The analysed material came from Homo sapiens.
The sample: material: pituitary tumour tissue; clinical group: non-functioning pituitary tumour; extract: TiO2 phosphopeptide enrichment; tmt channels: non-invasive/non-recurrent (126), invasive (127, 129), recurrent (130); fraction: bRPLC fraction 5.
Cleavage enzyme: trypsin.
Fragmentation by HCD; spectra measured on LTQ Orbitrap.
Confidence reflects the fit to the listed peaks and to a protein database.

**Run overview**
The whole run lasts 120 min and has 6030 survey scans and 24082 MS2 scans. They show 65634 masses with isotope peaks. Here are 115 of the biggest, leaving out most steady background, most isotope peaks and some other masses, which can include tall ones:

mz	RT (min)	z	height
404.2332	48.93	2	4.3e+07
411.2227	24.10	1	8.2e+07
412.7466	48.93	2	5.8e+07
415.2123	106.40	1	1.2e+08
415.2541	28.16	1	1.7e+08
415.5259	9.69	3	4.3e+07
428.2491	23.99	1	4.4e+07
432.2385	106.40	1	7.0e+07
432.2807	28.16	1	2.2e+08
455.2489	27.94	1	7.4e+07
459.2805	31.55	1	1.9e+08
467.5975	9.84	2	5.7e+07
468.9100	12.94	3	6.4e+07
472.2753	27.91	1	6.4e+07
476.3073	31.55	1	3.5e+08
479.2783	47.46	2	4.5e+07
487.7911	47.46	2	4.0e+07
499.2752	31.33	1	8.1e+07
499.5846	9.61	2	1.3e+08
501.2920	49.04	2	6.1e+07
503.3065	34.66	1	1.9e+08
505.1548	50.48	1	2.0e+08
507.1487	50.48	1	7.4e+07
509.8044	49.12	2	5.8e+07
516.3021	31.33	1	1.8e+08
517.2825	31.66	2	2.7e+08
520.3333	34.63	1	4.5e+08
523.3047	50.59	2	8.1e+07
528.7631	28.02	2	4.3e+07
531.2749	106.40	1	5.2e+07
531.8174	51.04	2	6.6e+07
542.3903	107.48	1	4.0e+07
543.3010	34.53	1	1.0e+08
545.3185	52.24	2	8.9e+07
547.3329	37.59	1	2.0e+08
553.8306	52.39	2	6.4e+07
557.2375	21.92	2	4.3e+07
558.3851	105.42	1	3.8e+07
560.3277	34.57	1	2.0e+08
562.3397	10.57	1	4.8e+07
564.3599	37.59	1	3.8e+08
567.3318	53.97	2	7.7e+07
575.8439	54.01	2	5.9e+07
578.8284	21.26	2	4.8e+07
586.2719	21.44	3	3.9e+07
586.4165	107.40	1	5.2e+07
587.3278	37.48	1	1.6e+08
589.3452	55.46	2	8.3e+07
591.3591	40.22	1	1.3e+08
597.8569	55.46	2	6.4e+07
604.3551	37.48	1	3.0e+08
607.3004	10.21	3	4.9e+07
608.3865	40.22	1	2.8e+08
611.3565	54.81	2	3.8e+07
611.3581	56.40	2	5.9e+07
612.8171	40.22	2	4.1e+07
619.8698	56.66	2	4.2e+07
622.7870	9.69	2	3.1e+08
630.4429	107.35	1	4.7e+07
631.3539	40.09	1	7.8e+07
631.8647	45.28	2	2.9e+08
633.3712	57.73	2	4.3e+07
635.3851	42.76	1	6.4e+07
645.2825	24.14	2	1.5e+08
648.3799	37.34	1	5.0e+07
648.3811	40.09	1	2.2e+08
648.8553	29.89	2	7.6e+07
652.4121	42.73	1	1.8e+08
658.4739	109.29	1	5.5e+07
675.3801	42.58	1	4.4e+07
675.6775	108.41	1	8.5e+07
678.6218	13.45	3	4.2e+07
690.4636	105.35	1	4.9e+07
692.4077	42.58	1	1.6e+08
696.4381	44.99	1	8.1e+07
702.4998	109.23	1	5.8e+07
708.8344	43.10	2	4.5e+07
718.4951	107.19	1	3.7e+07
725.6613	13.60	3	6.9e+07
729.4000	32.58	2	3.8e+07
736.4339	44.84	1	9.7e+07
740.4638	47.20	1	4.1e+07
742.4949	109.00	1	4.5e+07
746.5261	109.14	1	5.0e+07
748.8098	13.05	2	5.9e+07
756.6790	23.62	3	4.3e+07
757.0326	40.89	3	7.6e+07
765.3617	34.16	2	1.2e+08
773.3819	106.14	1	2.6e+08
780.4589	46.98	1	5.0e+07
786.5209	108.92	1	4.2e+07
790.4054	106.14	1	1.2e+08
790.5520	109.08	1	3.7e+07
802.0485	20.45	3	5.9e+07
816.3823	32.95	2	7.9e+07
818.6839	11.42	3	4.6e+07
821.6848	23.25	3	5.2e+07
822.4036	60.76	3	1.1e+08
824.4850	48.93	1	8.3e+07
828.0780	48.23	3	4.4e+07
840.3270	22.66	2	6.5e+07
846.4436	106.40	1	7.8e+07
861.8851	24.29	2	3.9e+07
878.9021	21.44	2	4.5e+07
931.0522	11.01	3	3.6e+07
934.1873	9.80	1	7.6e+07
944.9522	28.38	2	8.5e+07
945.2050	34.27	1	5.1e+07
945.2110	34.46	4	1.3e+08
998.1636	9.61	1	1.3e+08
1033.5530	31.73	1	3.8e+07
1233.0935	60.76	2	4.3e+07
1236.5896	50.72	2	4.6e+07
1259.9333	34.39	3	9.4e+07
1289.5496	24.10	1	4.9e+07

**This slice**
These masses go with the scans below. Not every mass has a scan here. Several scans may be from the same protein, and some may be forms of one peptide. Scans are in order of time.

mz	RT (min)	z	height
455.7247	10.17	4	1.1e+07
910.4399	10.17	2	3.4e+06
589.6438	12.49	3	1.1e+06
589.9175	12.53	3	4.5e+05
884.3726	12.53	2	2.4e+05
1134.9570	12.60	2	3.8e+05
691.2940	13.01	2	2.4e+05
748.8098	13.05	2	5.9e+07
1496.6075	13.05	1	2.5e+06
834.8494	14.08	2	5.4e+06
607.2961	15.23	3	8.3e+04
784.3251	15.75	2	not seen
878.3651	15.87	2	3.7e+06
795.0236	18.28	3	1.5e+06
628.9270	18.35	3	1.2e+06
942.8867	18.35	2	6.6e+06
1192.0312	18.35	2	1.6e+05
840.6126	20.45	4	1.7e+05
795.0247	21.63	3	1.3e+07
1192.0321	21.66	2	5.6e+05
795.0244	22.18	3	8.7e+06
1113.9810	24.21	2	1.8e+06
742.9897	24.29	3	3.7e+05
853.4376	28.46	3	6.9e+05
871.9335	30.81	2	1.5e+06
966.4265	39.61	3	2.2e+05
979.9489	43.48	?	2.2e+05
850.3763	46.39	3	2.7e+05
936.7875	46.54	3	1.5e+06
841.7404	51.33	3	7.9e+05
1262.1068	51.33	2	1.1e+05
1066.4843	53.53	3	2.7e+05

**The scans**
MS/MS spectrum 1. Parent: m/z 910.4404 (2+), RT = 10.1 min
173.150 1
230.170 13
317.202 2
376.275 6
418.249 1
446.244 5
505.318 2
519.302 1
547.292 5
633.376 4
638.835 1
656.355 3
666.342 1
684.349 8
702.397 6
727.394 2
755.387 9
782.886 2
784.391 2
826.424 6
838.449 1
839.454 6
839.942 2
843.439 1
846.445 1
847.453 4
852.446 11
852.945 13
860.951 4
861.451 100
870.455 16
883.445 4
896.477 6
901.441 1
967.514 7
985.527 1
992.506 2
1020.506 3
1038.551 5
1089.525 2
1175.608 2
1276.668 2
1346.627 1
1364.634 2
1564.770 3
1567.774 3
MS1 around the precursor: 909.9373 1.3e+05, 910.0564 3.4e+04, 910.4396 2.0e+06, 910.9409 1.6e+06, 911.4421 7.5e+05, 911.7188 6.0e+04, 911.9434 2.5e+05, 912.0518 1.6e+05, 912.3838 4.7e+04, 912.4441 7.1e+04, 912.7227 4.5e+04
Best candidate: (+229.16)-SETHAAGHS(+79.97)QEK(+229.16) [99%]
Peak annotations:
376.275  y1
505.318  y2
633.376  y3
317.202  b1
446.244  b2
547.292  b3
684.349  b4
755.387  b5
826.424  b6
883.445  b7
1020.506  b8
702.397  y4-H3PO4
839.454  y5-H3PO4
896.477  y6-H3PO4
967.514  y7-H3PO4
1038.551  y8-H3PO4
1175.608  y9-H3PO4
1276.668  y10-H3PO4
638.835  y10-H3PO4++
666.342  b4-H2O
1089.525  b9-H3PO4
1346.627  b11-H3PO4
418.249  a2
519.302  a3
656.355  a4
727.394  a5
992.506  a8
861.451  precursor-H3PO4++
901.441  precursor-H2O++
230.170  tag ion

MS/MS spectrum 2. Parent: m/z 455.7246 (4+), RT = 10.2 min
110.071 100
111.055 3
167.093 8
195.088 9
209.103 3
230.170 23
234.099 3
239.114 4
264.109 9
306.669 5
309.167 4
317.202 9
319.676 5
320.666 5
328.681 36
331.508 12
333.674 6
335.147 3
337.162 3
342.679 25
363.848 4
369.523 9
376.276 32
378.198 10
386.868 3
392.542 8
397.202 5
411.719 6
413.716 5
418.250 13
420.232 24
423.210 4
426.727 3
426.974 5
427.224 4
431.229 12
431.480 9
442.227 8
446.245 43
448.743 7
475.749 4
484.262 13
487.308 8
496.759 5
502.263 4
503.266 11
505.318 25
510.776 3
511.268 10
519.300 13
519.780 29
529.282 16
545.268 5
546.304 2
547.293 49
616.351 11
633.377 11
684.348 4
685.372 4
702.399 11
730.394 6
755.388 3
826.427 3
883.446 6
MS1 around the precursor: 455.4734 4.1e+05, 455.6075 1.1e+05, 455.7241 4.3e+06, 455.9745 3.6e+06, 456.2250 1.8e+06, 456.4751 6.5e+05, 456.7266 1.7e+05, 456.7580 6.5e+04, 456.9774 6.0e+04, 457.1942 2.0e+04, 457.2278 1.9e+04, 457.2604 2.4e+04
Same neutral mass as scan 1, at another charge and at about the same time. Recurring here: scan 1's b3, b4, b5, b6, b7, y1, y2 and y3.
Best candidate: (+229.16)-SETHAAGHS(+79.97)QEK(+229.16) [99%]
Peak annotations:
376.276  y1
505.318  y2
633.377  y3
317.202  b1
446.245  b2
547.293  b3
684.348  b4
342.679  b4++
755.388  b5
378.198  b5++
826.427  b6
413.716  b6++
883.446  b7
442.227  b7++
487.308  y2-H2O
616.351  y3-NH3
702.399  y4-H3PO4
420.232  y5-H3PO4++
448.743  y6-H3PO4++
484.262  y7-H3PO4++
519.780  y8-H3PO4++
529.282  b3-H2O
333.674  b4-H2O++
545.268  b9-H3PO4++
418.250  a2
519.300  a3
431.229  precursor-H3PO4++++
167.093  int(GH-CO)
195.088  int(GH)
209.103  int(HA)
239.114  int(TH)
337.162  int(HAAG)
110.071  imm. H
230.170  tag ion
431.480  precursor-H3PO4++++ isotope

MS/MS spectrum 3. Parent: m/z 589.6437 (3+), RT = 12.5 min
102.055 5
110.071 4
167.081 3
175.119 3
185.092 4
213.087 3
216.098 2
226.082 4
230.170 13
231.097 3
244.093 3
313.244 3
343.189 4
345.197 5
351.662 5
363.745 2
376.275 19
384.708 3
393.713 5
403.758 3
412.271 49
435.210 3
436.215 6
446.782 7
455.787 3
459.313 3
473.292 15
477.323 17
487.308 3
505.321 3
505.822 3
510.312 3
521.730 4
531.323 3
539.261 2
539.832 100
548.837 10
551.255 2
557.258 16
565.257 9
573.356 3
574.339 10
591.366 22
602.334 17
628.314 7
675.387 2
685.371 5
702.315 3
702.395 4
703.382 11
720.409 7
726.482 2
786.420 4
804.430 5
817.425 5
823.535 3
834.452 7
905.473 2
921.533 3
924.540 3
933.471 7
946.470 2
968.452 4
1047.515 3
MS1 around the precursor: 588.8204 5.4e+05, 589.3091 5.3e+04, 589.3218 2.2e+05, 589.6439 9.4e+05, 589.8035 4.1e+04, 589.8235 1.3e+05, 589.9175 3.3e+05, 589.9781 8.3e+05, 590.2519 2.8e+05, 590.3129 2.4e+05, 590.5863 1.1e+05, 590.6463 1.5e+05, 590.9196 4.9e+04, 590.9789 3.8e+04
Best candidate: DK(+229.16)ETTENENTK(+229.16) [99%]
Peak annotations:
376.275  y1
477.323  y2
591.366  y3
720.409  y4
834.452  y5
473.292  b2
602.334  b3
703.382  b4
804.430  b5
933.471  b6
1047.515  b7
459.313  y2-H2O
573.356  y3-H2O
702.395  y4-H2O
817.425  y5-NH3
946.470  y6-NH3
685.371  b4-H2O
343.189  b4-H2O++
786.420  b5-H2O
393.713  b5-H2O++
574.339  a3
675.387  a4
905.473  a6
102.055  imm. E
230.170  tag ion

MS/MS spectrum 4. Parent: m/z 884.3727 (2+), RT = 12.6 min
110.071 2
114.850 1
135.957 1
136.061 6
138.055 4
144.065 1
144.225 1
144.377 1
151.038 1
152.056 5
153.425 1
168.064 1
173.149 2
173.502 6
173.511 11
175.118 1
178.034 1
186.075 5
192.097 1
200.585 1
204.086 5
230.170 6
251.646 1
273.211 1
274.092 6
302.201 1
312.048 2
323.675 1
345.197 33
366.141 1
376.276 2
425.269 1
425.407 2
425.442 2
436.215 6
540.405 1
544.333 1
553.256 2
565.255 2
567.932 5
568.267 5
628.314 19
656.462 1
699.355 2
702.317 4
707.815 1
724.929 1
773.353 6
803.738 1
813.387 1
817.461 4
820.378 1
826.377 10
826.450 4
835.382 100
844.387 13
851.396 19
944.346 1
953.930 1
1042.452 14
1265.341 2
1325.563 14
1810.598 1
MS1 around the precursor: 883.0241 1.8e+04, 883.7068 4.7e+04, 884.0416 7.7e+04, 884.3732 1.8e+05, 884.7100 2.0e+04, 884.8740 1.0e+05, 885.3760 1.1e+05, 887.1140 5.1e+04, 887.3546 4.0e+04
Best candidate: (+229.16)-DPADAS(+79.97)EAHESSSR [98%]
Peak annotations:
175.118  y1
436.215  y4
565.255  y5
702.317  y6
773.353  y7
345.197  b1
628.314  b4
699.355  b5
1042.452  y10-H3PO4
1325.563  y13-H3PO4
553.256  b9-H3PO4++
835.382  precursor-H3PO4++
110.071  imm. H
230.170  tag ion

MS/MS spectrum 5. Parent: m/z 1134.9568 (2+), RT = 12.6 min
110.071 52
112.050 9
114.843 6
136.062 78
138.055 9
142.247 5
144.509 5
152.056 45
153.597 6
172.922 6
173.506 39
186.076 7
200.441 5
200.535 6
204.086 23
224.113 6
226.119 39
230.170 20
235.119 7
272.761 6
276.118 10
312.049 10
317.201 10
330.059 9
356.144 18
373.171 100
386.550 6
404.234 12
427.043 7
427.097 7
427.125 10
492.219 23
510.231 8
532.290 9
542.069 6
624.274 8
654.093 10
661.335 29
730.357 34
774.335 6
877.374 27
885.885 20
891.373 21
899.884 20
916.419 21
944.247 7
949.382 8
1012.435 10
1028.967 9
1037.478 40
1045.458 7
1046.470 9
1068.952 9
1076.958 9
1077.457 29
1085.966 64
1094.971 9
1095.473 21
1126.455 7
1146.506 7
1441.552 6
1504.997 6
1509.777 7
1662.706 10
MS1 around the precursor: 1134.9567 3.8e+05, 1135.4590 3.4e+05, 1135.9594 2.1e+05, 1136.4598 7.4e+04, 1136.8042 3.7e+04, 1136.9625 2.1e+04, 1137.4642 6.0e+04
Best candidate: (+229.16)-SSQES(+79.97)GEETGSQENHPQE [99%]
Peak annotations:
276.118  y2
373.171  y3
510.231  y4
624.274  y5
1126.455  y10
317.201  b1
404.234  b2
532.290  b3
661.335  b4
356.144  y3-NH3
492.219  y4-H2O
730.357  b5-H3PO4
916.419  b7-H3PO4
1045.458  b8-H3PO4
1146.506  b9-H3PO4
899.884  b15-H3PO4++
1012.435  b17-H3PO4++
1085.966  precursor-H3PO4++
226.119  int(PQ)
235.119  int(HP)
110.071  imm. H
230.170  tag ion
1046.470  b8-H3PO4 isotope

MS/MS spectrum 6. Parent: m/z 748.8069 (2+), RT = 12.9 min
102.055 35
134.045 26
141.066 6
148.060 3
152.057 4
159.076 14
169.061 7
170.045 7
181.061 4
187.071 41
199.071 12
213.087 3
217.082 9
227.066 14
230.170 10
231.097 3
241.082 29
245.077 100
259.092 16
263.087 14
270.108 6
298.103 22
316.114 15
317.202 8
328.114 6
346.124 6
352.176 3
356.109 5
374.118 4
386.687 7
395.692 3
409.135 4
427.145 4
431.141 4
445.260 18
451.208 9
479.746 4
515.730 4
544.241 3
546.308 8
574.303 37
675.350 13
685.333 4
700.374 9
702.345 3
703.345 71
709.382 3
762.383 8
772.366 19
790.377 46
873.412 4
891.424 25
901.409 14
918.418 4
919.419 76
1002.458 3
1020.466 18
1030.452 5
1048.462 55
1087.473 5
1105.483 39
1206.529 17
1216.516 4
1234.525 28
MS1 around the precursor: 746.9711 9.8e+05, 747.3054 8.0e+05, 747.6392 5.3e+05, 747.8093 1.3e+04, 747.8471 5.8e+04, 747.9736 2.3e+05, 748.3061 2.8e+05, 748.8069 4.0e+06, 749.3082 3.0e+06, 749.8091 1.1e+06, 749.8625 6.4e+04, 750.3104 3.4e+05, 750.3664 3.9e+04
Best candidate: (+229.16)-SQEESEEGEED [99%]
Peak annotations:
134.045  y1
263.087  y2
317.202  b1
445.260  b2
574.303  b3
703.345  b4
790.377  b5
919.419  b6
1048.462  b7
1105.483  b8
1234.525  b9
245.077  y2-H2O
374.118  y3-H2O
431.141  y4-H2O
685.333  b4-H2O
772.366  b5-H2O
901.409  b6-H2O
1030.452  b7-H2O
1087.473  b8-H2O
1216.516  b9-H2O
546.308  a3
675.350  a4
762.383  a5
891.424  a6
1020.466  a7
1206.529  a9
159.076  int(EG-CO)
169.061  int(EG-H2O)
187.071  int(EG)
199.071  int(ES-H2O)
217.082  int(ES)
231.097  int(EE-CO)
241.082  int(EE-H2O)
259.092  int(EE)
298.103  int(EEG-H2O)
316.114  int(EEG)
328.114  int(EES-H2O)
346.124  int(EES)
102.055  imm. E
230.170  tag ion

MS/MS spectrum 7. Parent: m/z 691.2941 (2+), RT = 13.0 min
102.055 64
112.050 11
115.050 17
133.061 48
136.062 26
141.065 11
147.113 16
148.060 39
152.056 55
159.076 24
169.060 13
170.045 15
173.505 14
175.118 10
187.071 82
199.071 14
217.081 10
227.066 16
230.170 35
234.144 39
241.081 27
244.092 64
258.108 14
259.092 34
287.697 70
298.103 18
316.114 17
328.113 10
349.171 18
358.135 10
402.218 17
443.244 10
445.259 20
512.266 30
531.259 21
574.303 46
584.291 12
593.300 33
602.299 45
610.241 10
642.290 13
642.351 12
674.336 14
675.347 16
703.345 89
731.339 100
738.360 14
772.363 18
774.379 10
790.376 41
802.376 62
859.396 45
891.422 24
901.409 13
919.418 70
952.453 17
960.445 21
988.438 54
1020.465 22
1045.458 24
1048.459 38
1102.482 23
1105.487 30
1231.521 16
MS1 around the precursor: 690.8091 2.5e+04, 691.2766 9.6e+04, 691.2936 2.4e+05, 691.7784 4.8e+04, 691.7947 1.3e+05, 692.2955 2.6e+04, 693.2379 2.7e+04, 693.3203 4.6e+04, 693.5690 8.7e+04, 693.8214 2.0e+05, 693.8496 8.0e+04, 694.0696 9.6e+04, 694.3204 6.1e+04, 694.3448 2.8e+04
Against scan 6, this peptide measures about 115.03 Da lighter. The peaks in common include scan 6's b2, b3, b4, b5, b6, b7 and b8. Moved by the same mass: that scan's y2 to 148.060 (y1 here).
Best candidate: (+229.16)-SQEESEEGEE [99%]
Peak annotations:
148.060  y1
445.259  b2
574.303  b3
703.345  b4
790.376  b5
919.418  b6
1048.459  b7
1105.487  b8
259.092  y2-H2O
316.114  y3-H2O
772.363  b5-H2O
901.409  b6-H2O
675.347  a4
891.422  a6
1020.465  a7
102.055  imm. E
230.170  tag ion

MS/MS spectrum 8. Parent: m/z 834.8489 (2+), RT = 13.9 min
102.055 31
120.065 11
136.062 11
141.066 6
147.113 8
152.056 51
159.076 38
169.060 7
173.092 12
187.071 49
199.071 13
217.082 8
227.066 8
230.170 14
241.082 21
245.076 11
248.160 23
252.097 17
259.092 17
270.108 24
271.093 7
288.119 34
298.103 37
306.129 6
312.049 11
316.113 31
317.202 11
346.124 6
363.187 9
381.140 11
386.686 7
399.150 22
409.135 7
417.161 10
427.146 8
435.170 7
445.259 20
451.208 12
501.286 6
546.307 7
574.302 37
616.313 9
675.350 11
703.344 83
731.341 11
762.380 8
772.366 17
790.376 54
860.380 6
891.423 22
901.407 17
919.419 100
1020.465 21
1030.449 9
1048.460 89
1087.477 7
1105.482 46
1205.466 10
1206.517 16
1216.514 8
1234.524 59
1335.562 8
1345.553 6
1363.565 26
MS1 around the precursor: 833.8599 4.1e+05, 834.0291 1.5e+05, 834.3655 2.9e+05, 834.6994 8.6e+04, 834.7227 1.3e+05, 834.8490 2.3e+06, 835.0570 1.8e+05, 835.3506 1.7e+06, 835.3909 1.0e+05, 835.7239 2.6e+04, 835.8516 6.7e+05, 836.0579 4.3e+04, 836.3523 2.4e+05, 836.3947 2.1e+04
Against scan 6, the neutral mass is about 172.08 Da heavier. The peaks in common include scan 6's b2, b3, b4, b5, b6, b7, b8 and b9. Shifted by that mass: scan 6's y1 to 306.129 (y3 here), y2 to 435.170 (y4 here).
Best candidate: (+229.16)-SQEESEEGEEDAT [99%]
Peak annotations:
120.065  y1
306.129  y3
435.170  y4
317.202  b1
445.259  b2
574.302  b3
703.344  b4
790.376  b5
919.419  b6
1048.460  b7
1105.482  b8
1234.524  b9
1363.565  b10
102.055  y1-H2O
173.092  y2-H2O
288.119  y3-H2O
417.161  y4-H2O
772.366  b5-H2O
901.407  b6-H2O
1030.449  b7-H2O
1087.477  b8-H2O
1216.514  b9-H2O
1345.553  b10-H2O
546.307  a3
675.350  a4
762.380  a5
891.423  a6
1020.465  a7
1335.562  a10
159.076  int(EG-CO)
169.060  int(EG-H2O)
187.071  int(EG)
199.071  int(ES-H2O)
217.082  int(ES)
227.066  int(ED-H2O)
241.082  int(EE-H2O)
245.076  int(ED)
259.092  int(EE)
298.103  int(EEG-H2O)
316.113  int(EEG)
346.124  int(EES)
230.170  tag ion

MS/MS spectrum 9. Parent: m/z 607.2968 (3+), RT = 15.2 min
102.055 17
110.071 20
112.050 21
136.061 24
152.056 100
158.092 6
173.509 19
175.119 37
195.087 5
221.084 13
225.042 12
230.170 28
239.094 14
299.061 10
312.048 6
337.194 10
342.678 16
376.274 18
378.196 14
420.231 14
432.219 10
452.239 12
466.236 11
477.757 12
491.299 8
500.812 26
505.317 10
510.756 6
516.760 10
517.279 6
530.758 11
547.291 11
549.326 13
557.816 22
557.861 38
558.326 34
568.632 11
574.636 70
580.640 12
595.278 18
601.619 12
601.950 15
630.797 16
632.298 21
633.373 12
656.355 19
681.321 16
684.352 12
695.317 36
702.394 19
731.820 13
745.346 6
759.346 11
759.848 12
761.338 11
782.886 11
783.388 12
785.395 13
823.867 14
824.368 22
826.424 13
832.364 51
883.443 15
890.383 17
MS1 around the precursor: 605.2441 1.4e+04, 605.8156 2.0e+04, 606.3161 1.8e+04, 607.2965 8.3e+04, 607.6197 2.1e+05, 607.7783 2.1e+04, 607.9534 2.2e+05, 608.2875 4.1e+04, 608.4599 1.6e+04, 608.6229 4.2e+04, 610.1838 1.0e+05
Same neutral mass as scan 2, in a different charge state, but 5 min later. The peaks in common include that scan's b4, b4++, b5++, b6, b7, y1, y2 and y3.
Best candidate: (+229.16)-SETHAAGHS(+79.97)QEK(+229.16) [99%]
Peak annotations:
376.274  y1
505.317  y2
633.373  y3
547.291  b3
684.352  b4
342.678  b4++
378.196  b5++
826.424  b6
883.443  b7
510.756  b8++
702.394  y4-H3PO4
420.231  y5-H3PO4++
656.355  a4
574.636  precursor-H3PO4+++
601.619  precursor-NH3+++
102.055  imm. E
110.071  imm. H
230.170  tag ion
601.950  precursor-NH3+++ isotope

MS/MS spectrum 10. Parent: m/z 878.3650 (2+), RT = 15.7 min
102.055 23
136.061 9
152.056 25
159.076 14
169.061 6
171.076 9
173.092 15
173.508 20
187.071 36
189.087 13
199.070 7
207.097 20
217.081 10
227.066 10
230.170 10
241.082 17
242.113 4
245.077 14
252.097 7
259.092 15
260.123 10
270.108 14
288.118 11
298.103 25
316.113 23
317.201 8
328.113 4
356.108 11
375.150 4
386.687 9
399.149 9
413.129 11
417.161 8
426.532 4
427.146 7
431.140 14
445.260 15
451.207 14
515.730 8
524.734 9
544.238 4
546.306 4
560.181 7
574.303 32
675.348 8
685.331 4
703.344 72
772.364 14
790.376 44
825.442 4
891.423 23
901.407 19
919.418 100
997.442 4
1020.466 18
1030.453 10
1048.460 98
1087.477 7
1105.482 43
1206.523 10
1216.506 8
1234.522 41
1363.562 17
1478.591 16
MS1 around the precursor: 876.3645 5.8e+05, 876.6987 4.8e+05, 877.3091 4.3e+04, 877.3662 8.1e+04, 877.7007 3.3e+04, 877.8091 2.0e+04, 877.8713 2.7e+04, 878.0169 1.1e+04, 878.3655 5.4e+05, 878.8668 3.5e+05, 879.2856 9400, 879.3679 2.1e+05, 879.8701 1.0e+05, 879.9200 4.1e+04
Against scan 8, the neutral mass is about 87.03 Da heavier. Recurring here: that scan's b3, b4, b5, b6, b7, b8, b9 and b10. Moved by the same mass: that scan's y1 to 207.097 (y2 here).
Best candidate: (+229.16)-SQEESEEGEEDATS [99%]
Peak annotations:
207.097  y2
317.201  b1
445.260  b2
574.303  b3
703.344  b4
790.376  b5
919.418  b6
1048.460  b7
1105.482  b8
1234.522  b9
1363.562  b10
1478.591  b11
189.087  y2-H2O
260.123  y3-H2O
375.150  y4-H2O
685.331  b4-H2O
772.364  b5-H2O
901.407  b6-H2O
1030.453  b7-H2O
1087.477  b8-H2O
1216.506  b9-H2O
546.306  a3
675.348  a4
891.423  a6
1020.466  a7
1206.523  a9
159.076  int(EG-CO)
169.061  int(EG-H2O)
173.092  int(AT)
187.071  int(EG)
199.070  int(ES-H2O)
217.081  int(ES)
227.066  int(ED-H2O)
241.082  int(EE-H2O)
245.077  int(ED)
259.092  int(EE)
270.108  int(DAT-H2O)
288.118  int(DAT)
298.103  int(EEG-H2O)
316.113  int(EEG)
417.161  int(EDAT)
431.140  int(GEED)
102.055  imm. E
230.170  tag ion

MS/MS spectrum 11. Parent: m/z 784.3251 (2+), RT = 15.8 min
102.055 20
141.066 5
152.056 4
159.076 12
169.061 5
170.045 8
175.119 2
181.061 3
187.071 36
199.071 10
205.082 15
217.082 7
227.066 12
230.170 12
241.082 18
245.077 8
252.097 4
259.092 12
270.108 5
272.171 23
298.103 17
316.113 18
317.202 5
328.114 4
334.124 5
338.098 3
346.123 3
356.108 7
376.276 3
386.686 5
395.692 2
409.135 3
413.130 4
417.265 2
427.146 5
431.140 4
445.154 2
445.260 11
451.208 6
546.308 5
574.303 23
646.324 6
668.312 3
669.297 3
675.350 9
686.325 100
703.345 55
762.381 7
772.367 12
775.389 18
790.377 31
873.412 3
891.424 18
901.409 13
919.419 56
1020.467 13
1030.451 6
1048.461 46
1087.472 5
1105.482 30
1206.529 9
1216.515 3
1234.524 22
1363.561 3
Compared with scan 6, this peptide measures about 71.04 Da heavier. Recurring here: scan 6's b2, b3, b4, b5, b6, b7, b8 and b9. Shifted by that mass: that scan's y1 to 205.082 (y2 here), y2 to 334.124 (y3 here).
Best candidate: (+229.16)-SQEESEEGEEDA [99%]
Peak annotations:
205.082  y2
334.124  y3
317.202  b1
445.260  b2
574.303  b3
703.345  b4
790.377  b5
919.419  b6
1048.461  b7
1105.482  b8
1234.524  b9
1363.561  b10
187.071  y2-H2O
316.113  y3-H2O
445.154  y4-H2O
686.325  b4-NH3
772.367  b5-H2O
901.409  b6-H2O
1030.451  b7-H2O
1087.472  b8-H2O
1216.515  b9-H2O
417.265  a2
546.308  a3
675.350  a4
762.381  a5
891.424  a6
1020.467  a7
1206.529  a9
199.071  int(ES-H2O)
217.082  int(ES)
227.066  int(ED-H2O)
241.082  int(EE-H2O)
245.077  int(ED)
259.092  int(EE)
328.114  int(EES-H2O)
346.123  int(EES)
431.140  int(GEED)
102.055  imm. E
230.170  tag ion

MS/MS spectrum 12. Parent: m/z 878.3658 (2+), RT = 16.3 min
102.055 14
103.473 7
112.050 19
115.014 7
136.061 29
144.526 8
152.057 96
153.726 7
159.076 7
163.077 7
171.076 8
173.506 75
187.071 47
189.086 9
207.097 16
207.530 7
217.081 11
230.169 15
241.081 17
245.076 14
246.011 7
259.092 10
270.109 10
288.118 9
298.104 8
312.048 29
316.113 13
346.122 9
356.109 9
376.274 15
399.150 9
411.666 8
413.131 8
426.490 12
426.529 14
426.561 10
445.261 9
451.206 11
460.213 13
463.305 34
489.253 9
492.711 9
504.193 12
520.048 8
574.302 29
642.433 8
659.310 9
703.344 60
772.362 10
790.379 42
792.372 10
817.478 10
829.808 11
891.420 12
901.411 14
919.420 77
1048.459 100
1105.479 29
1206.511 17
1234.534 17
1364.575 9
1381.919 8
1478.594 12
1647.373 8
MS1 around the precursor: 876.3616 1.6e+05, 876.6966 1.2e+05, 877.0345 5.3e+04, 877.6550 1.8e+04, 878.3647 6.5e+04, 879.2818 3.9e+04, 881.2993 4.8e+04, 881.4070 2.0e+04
The same precursor as scan 10. Shared peaks include scan 10's b4, b5, b6, b7, b8, b9, b11 and y2.
Best candidate: (+229.16)-SQEESEEGEEDATS [99%]
Peak annotations:
207.097  y2
445.261  b2
574.302  b3
703.344  b4
790.379  b5
919.420  b6
1048.459  b7
1105.479  b8
1234.534  b9
1478.594  b11
189.086  y2-H2O
504.193  y5-H2O
772.362  b5-H2O
901.411  b6-H2O
891.420  a6
270.109  int(DAT-H2O)
288.118  int(DAT)
298.104  int(EEG-H2O)
316.113  int(EEG)
346.122  int(EES)
102.055  imm. E
230.169  tag ion

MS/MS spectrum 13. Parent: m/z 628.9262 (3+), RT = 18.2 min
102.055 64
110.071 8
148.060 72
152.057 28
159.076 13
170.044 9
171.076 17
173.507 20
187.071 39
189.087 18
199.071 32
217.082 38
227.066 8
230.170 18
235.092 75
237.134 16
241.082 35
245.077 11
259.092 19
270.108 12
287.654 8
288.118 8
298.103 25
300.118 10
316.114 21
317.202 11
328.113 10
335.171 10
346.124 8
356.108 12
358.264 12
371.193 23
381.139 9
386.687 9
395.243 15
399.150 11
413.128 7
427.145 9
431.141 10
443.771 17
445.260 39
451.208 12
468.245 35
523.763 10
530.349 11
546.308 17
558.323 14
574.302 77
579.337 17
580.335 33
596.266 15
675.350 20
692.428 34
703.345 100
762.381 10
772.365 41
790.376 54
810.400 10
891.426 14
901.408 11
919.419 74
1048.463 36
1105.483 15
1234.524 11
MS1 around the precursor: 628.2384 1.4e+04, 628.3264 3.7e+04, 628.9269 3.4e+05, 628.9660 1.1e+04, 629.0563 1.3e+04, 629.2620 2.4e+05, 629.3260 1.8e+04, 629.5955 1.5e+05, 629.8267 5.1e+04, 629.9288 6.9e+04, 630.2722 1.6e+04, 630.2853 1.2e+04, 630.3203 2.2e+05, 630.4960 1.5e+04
Compared with scan 12, this peptide measures about 129.04 Da heavier. The peaks in common include scan 12's b2, b3, b4, b5, b6, b7, b8 and b9.
Best candidate: (+229.16)-SQEESEEGEEDATSE [99%]
Peak annotations:
148.060  y1
235.092  y2
317.202  b1
445.260  b2
574.302  b3
703.345  b4
790.376  b5
919.419  b6
1048.463  b7
1105.483  b8
1234.524  b9
217.082  y2-H2O
772.365  b5-H2O
901.408  b6-H2O
546.308  a3
675.350  a4
762.381  a5
891.426  a6
159.076  int(EG-CO)
171.076  int(TS-H2O)
187.071  int(EG)
189.087  int(TS)
227.066  int(ED-H2O)
241.082  int(EE-H2O)
245.077  int(ED)
259.092  int(EE)
270.108  int(DAT-H2O)
288.118  int(DAT)
298.103  int(EEG-H2O)
316.114  int(EEG)
328.113  int(EES-H2O)
346.124  int(EES)
431.141  int(GEED)
102.055  imm. E
230.170  tag ion

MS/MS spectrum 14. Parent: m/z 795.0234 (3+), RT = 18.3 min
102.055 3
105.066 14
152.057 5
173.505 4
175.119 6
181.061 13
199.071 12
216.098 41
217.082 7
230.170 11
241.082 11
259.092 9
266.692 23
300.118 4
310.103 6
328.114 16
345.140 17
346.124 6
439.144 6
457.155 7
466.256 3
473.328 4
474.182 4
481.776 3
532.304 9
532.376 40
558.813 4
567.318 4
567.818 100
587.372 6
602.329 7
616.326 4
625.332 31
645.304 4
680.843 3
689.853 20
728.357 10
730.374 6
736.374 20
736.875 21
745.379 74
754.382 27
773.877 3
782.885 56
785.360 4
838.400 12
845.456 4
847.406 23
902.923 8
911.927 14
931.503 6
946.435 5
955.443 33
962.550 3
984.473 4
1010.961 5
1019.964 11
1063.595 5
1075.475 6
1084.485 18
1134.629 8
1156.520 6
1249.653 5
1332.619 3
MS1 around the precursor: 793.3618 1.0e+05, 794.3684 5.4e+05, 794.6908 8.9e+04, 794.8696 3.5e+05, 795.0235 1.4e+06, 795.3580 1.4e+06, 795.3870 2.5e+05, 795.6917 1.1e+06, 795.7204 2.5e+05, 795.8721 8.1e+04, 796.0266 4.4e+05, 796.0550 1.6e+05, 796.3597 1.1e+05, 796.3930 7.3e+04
Best candidate: SQEESEEGEEDATSEVDK(+229.16)R [99%]
Peak annotations:
175.119  y1
532.376  y2
266.692  y2++
962.550  y6
481.776  y6++
1063.595  y7
532.304  y7++
1134.629  y8
567.818  y8++
1249.653  y9
625.332  y9++
689.853  y10++
782.885  y12++
847.406  y13++
911.927  y14++
955.443  y15++
1019.964  y16++
1084.485  y17++
216.098  b2
345.140  b3
474.182  b4
558.813  y8-H2O++
616.326  y9-H2O++
680.843  y10-H2O++
773.877  y12-H2O++
838.400  y13-H2O++
902.923  y14-H2O++
946.435  y15-H2O++
1010.961  y16-H2O++
1075.475  y17-H2O++
199.071  b2-NH3
328.114  b3-NH3
457.155  b4-NH3
217.082  int(ES)
241.082  int(EE-H2O)
259.092  int(EE)
346.124  int(EES)
102.055  imm. E
230.170  tag ion

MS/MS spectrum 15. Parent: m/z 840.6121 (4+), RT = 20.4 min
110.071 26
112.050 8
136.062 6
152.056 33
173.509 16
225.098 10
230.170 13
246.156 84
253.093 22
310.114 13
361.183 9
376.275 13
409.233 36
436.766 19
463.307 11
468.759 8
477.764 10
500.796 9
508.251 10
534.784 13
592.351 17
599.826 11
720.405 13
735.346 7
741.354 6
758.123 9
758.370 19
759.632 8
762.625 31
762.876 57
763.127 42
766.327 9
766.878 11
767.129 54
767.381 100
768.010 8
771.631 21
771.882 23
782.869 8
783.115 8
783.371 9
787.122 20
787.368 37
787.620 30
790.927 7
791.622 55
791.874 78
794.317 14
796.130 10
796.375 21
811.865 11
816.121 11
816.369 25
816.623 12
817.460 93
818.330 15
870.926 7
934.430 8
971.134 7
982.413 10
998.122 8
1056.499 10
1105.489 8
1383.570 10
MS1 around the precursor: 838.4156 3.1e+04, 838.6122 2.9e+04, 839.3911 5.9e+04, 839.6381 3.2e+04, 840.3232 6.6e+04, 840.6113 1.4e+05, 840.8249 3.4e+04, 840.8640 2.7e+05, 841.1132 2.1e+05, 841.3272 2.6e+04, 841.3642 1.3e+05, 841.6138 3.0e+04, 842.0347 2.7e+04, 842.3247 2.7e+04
Best candidate: (+229.16)-EK(+229.16)SS(+79.97)QES(+79.97)GEETGS(+79.97)QENHPQESK(+229.16) [30%] / (+229.16)-EK(+229.16)S(+79.97)SQES(+79.97)GEETGS(+79.97)QENHPQESK(+229.16) [25%] / (+229.16)-EK(+229.16)SS(+79.97)QES(+79.97)GEET(+79.97)GSQENHPQESK(+229.16) [15%] / (+229.16)-EK(+229.16)S(+79.97)SQES(+79.97)GEET(+79.97)GSQENHPQESK(+229.16) [15%] / anything else [15%]
Too few site-determining ions to place the modification firmly.
Peak annotations for the leading candidate:
376.275  y1
463.307  y2
592.351  y3
720.405  y4
817.460  y5
409.233  y5++
477.764  y6++
534.784  y7++
468.759  y6-H2O++
934.430  y15-H3PO4++
436.766  b4-H3PO4++
500.796  b5-H3PO4++
816.121  precursor-H3PO4++++
110.071  imm. H
230.170  tag ion
816.369  precursor-H3PO4++++ isotope
816.623  precursor-H3PO4++++ 2nd isotope

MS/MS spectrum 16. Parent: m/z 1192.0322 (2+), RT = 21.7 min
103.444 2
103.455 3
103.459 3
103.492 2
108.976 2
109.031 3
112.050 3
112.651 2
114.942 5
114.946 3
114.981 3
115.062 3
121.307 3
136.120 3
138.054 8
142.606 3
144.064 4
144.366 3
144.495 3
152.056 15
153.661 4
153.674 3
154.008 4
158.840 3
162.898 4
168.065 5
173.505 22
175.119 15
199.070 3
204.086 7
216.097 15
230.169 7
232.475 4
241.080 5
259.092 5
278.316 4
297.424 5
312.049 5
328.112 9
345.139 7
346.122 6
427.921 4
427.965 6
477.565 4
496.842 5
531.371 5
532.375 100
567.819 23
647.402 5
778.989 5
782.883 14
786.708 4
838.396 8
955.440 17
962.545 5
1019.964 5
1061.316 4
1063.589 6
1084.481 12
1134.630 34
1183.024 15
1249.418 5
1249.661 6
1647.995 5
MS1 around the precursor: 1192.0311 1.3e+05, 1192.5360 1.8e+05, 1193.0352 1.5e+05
The same neutral mass as scan 14, at another charge, but 3 min later. Recurring here: that scan's y6, y7, y8, y9, y12++, y15++, y16++ and y17++.
Best candidate: SQEESEEGEEDATSEVDK(+229.16)R [99%]
Peak annotations:
175.119  y1
532.375  y2
647.402  y3
962.545  y6
1063.589  y7
1134.630  y8
1249.661  y9
782.883  y12++
955.440  y15++
1019.964  y16++
1084.481  y17++
216.097  b2
345.139  b3
838.396  y13-H2O++
199.070  b2-NH3
328.112  b3-NH3
1183.024  precursor-H2O++
241.080  int(EE-H2O)
259.092  int(EE)
346.122  int(EES)
230.169  tag ion

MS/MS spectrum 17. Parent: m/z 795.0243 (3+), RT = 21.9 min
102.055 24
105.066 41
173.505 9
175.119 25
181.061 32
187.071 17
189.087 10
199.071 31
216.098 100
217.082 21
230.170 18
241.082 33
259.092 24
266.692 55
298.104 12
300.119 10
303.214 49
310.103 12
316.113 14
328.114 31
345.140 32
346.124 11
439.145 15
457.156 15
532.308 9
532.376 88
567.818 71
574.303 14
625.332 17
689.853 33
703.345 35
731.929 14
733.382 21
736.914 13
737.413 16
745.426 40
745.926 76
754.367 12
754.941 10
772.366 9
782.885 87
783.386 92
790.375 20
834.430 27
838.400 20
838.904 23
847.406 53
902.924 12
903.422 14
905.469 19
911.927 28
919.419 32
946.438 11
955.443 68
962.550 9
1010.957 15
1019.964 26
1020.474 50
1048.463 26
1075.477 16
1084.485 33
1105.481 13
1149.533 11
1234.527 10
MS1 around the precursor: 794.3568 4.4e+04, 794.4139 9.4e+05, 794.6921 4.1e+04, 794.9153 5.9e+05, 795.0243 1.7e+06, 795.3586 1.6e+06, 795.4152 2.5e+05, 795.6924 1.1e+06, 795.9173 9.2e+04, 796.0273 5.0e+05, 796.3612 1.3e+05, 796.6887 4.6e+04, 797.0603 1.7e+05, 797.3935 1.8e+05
The same neutral mass as scan 16, in a different charge state and at about the same time. Recurring here: scan 16's b3, y1, y2, y6, y12++, y15++, y16++ and y17++.
Best candidate: SQEESEEGEEDATSEVDK(+229.16)R [99%]
Peak annotations:
175.119  y1
532.376  y2
266.692  y2++
962.550  y6
567.818  y8++
625.332  y9++
689.853  y10++
782.885  y12++
847.406  y13++
911.927  y14++
955.443  y15++
1019.964  y16++
1084.485  y17++
216.098  b2
345.140  b3
838.400  y13-H2O++
902.924  y14-H2O++
903.422  y14-NH3++
946.438  y15-H2O++
1010.957  y16-H2O++
1075.477  y17-H2O++
199.071  b2-NH3
328.114  b3-NH3
457.156  b4-NH3
187.071  int(EG)
189.087  int(TS)
217.082  int(ES)
241.082  int(EE-H2O)
259.092  int(EE)
298.104  int(EEG-H2O)
316.113  int(EEG)
346.124  int(EES)
102.055  imm. E
230.170  tag ion
783.386  y12++ isotope
838.904  y13-H2O++ isotope
1020.474  y16++ isotope

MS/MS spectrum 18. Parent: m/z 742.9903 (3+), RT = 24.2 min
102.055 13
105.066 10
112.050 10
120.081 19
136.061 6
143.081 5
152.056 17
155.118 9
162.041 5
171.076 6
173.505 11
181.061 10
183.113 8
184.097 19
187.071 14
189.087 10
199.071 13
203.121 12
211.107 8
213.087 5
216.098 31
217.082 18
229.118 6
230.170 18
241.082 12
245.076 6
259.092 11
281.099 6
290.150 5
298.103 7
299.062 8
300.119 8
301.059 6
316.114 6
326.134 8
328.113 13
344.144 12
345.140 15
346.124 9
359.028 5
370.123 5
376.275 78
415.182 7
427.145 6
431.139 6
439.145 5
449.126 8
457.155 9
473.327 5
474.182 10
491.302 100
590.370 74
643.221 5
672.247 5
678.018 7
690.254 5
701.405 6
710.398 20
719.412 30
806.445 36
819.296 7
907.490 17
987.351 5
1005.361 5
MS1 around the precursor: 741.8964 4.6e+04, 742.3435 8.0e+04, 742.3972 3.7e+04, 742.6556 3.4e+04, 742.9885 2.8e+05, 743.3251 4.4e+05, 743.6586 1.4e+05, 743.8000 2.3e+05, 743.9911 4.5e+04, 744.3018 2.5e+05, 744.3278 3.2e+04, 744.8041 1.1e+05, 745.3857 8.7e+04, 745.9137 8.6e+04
Relative to scan 14, this peptide measures about 156.10 Da lighter. Shared peaks include that scan's b2, b3 and b4. Shifted by that mass: scan 14's y2 to 376.275 (y1 here), y6 to 806.445 (y5 here), y7 to 907.490 (y6 here).
Best candidate: SQEESEEGEEDATSEVDK(+229.16) [99%]
Peak annotations:
376.275  y1
491.302  y2
590.370  y3
719.412  y4
806.445  y5
907.490  y6
216.098  b2
345.140  b3
474.182  b4
690.254  b6
819.296  b7
1005.361  b9
701.405  y4-H2O
199.071  b2-NH3
328.113  b3-NH3
457.155  b4-NH3
672.247  b6-H2O
987.351  b9-H2O
171.076  int(TS-H2O)
187.071  int(EG)
189.087  int(TS)
211.107  int(EV-H2O)
217.082  int(ES)
229.118  int(EV)
241.082  int(EE-H2O)
245.076  int(ED)
259.092  int(EE)
298.103  int(EEG-H2O)
316.114  int(EEG)
326.134  int(EVD-H2O)
344.144  int(EVD)
346.124  int(EES)
431.139  int(GEED)
102.055  imm. E
230.170  tag ion

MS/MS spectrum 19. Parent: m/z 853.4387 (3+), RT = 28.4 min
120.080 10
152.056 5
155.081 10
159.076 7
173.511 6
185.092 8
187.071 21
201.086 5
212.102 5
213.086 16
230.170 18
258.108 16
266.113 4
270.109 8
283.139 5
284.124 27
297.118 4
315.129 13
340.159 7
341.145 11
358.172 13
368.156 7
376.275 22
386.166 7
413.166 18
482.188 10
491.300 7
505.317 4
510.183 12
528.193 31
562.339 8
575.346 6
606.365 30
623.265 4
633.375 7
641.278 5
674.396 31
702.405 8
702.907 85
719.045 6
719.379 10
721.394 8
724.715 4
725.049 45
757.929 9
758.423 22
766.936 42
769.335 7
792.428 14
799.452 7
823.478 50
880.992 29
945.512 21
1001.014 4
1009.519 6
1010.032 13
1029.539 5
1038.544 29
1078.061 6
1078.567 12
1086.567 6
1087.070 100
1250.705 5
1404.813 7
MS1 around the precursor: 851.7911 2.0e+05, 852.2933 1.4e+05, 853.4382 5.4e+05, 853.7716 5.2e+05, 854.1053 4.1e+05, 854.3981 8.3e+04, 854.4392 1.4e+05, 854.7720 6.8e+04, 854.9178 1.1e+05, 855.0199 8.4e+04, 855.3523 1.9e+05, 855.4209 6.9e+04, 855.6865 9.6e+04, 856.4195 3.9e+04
Best candidate: GEAGAPGEEDIQGPTK(+229.16)ADTEK(+229.16) [99%]
Peak annotations:
376.275  y1
505.317  y2
606.365  y3
721.394  y4
792.428  y5
575.346  y6++
674.396  y8++
1404.813  y9
702.907  y9++
766.936  y10++
823.478  y11++
880.992  y12++
945.512  y13++
1010.032  y14++
1038.544  y15++
1087.070  y16++
187.071  b2
258.108  b3
315.129  b4
386.166  b5
757.929  y10-H2O++
758.423  y10-NH3++
1029.539  y15-H2O++
1078.061  y16-H2O++
1078.567  y16-NH3++
297.118  b4-H2O
368.156  b5-H2O
159.076  a2
358.172  a5
155.081  int(PG)
201.086  int(EA)
266.113  int(PGE-H2O)
283.139  int(QGP)
284.124  int(PGE)
413.166  int(PGEE)
528.193  int(PGEED)
641.278  int(PGEEDI)
230.170  tag ion

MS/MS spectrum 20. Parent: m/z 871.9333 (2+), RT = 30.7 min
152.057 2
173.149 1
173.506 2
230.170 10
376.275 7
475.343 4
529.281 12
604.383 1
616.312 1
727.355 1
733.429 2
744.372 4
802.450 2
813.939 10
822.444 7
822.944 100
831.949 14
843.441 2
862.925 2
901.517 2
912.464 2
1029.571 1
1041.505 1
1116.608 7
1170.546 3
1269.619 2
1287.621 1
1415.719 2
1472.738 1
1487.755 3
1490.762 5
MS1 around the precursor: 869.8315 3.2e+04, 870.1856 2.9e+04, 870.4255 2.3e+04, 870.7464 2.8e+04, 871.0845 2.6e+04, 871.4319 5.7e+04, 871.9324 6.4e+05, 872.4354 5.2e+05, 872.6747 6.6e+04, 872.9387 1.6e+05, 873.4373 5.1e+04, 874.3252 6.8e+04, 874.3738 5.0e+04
Best candidate: (+229.16)-PSDSQVS(+79.97)EEVK(+229.16) [99%]
Peak annotations:
376.275  y1
475.343  y2
604.383  y3
733.429  y4
529.281  b3
616.312  b4
744.372  b5
843.441  b6
802.450  y5-H3PO4
901.517  y6-H3PO4
1029.571  y7-H3PO4
1116.608  y8-H3PO4
912.464  b7-H3PO4
1041.505  b8-H3PO4
1170.546  b9-H3PO4
1269.619  b10-H3PO4
822.944  precursor-H3PO4++
862.925  precursor-H2O++
230.170  tag ion

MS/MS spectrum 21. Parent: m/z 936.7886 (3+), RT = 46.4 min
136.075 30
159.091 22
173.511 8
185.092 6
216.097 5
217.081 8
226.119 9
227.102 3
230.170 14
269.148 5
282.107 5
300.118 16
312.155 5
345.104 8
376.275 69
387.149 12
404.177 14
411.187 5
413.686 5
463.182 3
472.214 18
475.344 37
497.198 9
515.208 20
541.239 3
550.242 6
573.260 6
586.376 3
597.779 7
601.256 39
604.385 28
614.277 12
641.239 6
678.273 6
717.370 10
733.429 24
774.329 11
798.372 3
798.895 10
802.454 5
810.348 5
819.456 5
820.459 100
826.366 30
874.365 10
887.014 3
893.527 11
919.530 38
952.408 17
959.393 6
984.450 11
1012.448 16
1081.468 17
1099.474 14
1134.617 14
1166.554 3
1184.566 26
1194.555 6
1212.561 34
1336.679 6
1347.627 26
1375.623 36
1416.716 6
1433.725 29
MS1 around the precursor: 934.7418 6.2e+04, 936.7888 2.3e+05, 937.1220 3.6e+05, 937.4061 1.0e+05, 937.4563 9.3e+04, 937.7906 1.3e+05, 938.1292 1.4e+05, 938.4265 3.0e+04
Relative to scan 20, the neutral mass is about 1065.49 Da heavier. Shared peaks include that scan's y1, y2, y3 and y4.
Best candidate: ERADEPQWSLYPSDSQVSEEVK(+229.16) [99%]
Peak annotations:
376.275  y1
475.344  y2
604.385  y3
733.429  y4
820.459  y5
919.530  y6
1134.617  y8
1336.679  y10
1433.725  y11
717.370  y11++
798.895  y12++
472.214  b4
601.256  b5
826.366  b7
413.686  b7++
1012.448  b8
1099.474  b9
550.242  b9++
1212.561  b10
1375.623  b11
586.376  y3-H2O
802.454  y5-H2O
1081.468  b9-H2O
541.239  b9-H2O++
1194.555  b10-H2O
597.779  b10-H2O++
573.260  a5
798.372  a7
984.450  a8
1184.566  a10
1347.627  a11
185.092  int(PS)
216.097  int(SQ)
217.081  int(SE)
226.119  int(PQ)
227.102  int(EP)
282.107  int(PSD-H2O)
300.118  int(PSD)
387.149  int(PSDS)
463.182  int(YPSD)
515.208  int(PSDSQ)
614.277  int(PSDSQV)
136.075  imm. Y
159.091  imm. W
230.170  tag ion

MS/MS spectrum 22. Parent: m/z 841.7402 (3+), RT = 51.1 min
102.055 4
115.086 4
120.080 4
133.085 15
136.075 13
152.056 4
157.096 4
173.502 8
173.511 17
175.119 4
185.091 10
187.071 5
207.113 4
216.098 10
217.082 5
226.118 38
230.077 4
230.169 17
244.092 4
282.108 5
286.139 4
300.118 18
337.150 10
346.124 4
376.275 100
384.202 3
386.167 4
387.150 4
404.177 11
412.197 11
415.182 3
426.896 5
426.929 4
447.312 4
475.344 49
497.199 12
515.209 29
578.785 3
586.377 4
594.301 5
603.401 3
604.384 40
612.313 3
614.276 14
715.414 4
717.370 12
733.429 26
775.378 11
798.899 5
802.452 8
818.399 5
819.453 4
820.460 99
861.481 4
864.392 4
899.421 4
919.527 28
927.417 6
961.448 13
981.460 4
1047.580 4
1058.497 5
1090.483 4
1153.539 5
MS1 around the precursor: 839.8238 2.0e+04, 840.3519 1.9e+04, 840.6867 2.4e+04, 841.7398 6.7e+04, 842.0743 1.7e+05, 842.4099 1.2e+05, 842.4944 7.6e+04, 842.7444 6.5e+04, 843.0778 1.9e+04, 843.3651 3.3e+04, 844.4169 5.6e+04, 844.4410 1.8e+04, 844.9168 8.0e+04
Against scan 21, the neutral mass is about 285.15 Da lighter. Shared peaks include scan 21's y1, y2, y3, y4, y5, y6, y11++ and y12++. Shifted by that mass: scan 21's b4 to 187.071 (b2 here), b10 to 927.417 (b8 here), b11 to 1090.483 (b9 here).
Best candidate: ADEPQWSLYPSDSQVSEEVK(+229.16) [99%]
Peak annotations:
376.275  y1
475.344  y2
604.384  y3
733.429  y4
820.460  y5
919.527  y6
1047.580  y7
717.370  y11++
798.899  y12++
187.071  b2
927.417  b8
1090.483  b9
586.377  y3-H2O
715.414  y4-H2O
802.452  y5-H2O
899.421  a8
157.096  int(PS-CO)
185.091  int(PS)
216.098  int(SQ)
217.082  int(SE)
226.118  int(PQ)
282.108  int(PSD-H2O)
300.118  int(PSD)
346.124  int(SEE)
387.150  int(PSDS)
412.197  int(PQW)
515.209  int(PSDSQ)
612.313  int(PQWSL)
614.276  int(PSDSQV)
775.378  int(PQWSLY)
102.055  imm. E
136.075  imm. Y
230.169  tag ion

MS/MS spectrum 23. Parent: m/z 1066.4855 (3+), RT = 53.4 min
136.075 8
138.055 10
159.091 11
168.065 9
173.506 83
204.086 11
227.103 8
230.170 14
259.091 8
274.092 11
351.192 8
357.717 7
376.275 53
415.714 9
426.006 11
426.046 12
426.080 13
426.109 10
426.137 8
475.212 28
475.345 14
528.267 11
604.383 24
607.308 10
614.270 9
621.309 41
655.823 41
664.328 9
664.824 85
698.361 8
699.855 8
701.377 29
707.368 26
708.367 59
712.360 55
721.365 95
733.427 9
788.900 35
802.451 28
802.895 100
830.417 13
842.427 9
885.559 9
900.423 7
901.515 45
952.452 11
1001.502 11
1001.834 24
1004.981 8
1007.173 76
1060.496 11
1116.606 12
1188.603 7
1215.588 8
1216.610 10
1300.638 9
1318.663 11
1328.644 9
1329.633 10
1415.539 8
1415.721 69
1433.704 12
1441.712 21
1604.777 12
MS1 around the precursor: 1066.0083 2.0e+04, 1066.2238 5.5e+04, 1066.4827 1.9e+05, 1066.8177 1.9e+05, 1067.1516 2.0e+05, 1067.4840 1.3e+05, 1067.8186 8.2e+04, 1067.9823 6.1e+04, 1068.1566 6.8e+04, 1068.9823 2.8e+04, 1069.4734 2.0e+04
Compared with scan 21, this peptide measures about 389.09 Da heavier. Shared peaks include scan 21's y1, y2, y3 and y4.
Best candidate: (+229.16)-ERADEPQWSLYPS(+79.97)DSQVS(+79.97)EEVK(+229.16) [50%] / (+229.16)-ERADEPQWSLYPSDS(+79.97)QVS(+79.97)EEVK(+229.16) [35%] / (+229.16)-ERADEPQWSLY(+79.97)PSDSQVS(+79.97)EEVK(+229.16) [10%]
Too few site-determining ions to place the modification firmly.
Peak annotations for the leading candidate:
376.275  y1
475.345  y2
604.383  y3
733.427  y4
900.423  y5
701.377  b4
351.192  b4++
830.417  b5
415.714  b5++
528.267  b7++
621.309  b8++
1328.644  b9
664.824  b9++
1441.712  b10
721.365  b10++
1604.777  b11
802.895  b11++
802.451  y5-H3PO4
901.515  y6-H3PO4
1116.606  y8-H3PO4
655.823  b9-H2O++
712.360  b10-H2O++
842.427  b12-H2O++
1300.638  a9
227.103  int(EP)
259.091  int(EE)
136.075  imm. Y
159.091  imm. W
230.170  tag ion

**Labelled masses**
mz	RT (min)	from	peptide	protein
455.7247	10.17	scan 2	(+229.16)-SETHAAGHS(+79.97)QEK(+229.16)	CHGB
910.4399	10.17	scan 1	(+229.16)-SETHAAGHS(+79.97)QEK(+229.16)	CHGB
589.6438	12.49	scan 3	DK(+229.16)ETTENENTK(+229.16)	CHGB
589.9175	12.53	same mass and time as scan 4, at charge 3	(+229.16)-DPADAS(+79.97)EAHESSSR	CHGB
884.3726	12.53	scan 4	(+229.16)-DPADAS(+79.97)EAHESSSR	CHGB
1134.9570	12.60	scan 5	(+229.16)-SSQES(+79.97)GEETGSQENHPQE	CHGB
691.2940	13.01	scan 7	(+229.16)-SQEESEEGEE	CHGB
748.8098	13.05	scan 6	(+229.16)-SQEESEEGEED	CHGB
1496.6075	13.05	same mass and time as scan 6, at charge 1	(+229.16)-SQEESEEGEED	CHGB
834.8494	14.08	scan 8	(+229.16)-SQEESEEGEEDAT	CHGB
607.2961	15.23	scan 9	(+229.16)-SETHAAGHS(+79.97)QEK(+229.16)	CHGB
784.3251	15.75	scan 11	(+229.16)-SQEESEEGEEDA	CHGB
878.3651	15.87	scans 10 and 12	(+229.16)-SQEESEEGEEDATS	CHGB
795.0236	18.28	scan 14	SQEESEEGEEDATSEVDK(+229.16)R	CHGB
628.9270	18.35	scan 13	(+229.16)-SQEESEEGEEDATSE	CHGB
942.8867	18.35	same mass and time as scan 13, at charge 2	(+229.16)-SQEESEEGEEDATSE	CHGB
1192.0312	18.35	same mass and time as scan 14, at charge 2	SQEESEEGEEDATSEVDK(+229.16)R	CHGB
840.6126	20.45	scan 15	(+229.16)-EK(+229.16)SS(+79.97)QES(+79.97)GEETGS(+79.97)QENHPQESK(+229.16) (only a guess)	CHGB, if the peptide is right
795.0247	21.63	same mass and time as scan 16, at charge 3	SQEESEEGEEDATSEVDK(+229.16)R	CHGB
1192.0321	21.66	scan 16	SQEESEEGEEDATSEVDK(+229.16)R	CHGB
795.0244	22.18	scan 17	SQEESEEGEEDATSEVDK(+229.16)R	CHGB
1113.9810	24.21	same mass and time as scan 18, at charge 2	SQEESEEGEEDATSEVDK(+229.16)	CHGB
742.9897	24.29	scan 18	SQEESEEGEEDATSEVDK(+229.16)	CHGB
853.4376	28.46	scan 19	GEAGAPGEEDIQGPTK(+229.16)ADTEK(+229.16)	CHGB
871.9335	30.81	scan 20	(+229.16)-PSDSQVS(+79.97)EEVK(+229.16)	CHGB
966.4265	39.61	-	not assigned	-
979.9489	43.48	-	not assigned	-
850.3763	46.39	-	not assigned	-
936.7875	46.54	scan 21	ERADEPQWSLYPSDSQVSEEVK(+229.16)	CHGB
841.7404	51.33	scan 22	ADEPQWSLYPSDSQVSEEVK(+229.16)	CHGB
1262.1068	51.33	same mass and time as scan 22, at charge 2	ADEPQWSLYPSDSQVSEEVK(+229.16)	CHGB
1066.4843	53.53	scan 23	(+229.16)-ERADEPQWSLYPS(+79.97)DSQVS(+79.97)EEVK(+229.16) (site uncertain)	CHGB

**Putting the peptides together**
- Scans 1, 2, 3, 4, 5, 6, 7, 8, 9, 10, 11, 12, 13, 14, 16, 17, 18, 19, 20, 21, 22 and 23: 16 peptides of Secretogranin-1 (CHGB, P05060). These scans cover residues 70-80, 88-122, 132-153, 217-228, 235-252 and 259-277 of its 677 residues. Scan 15 may belong here too.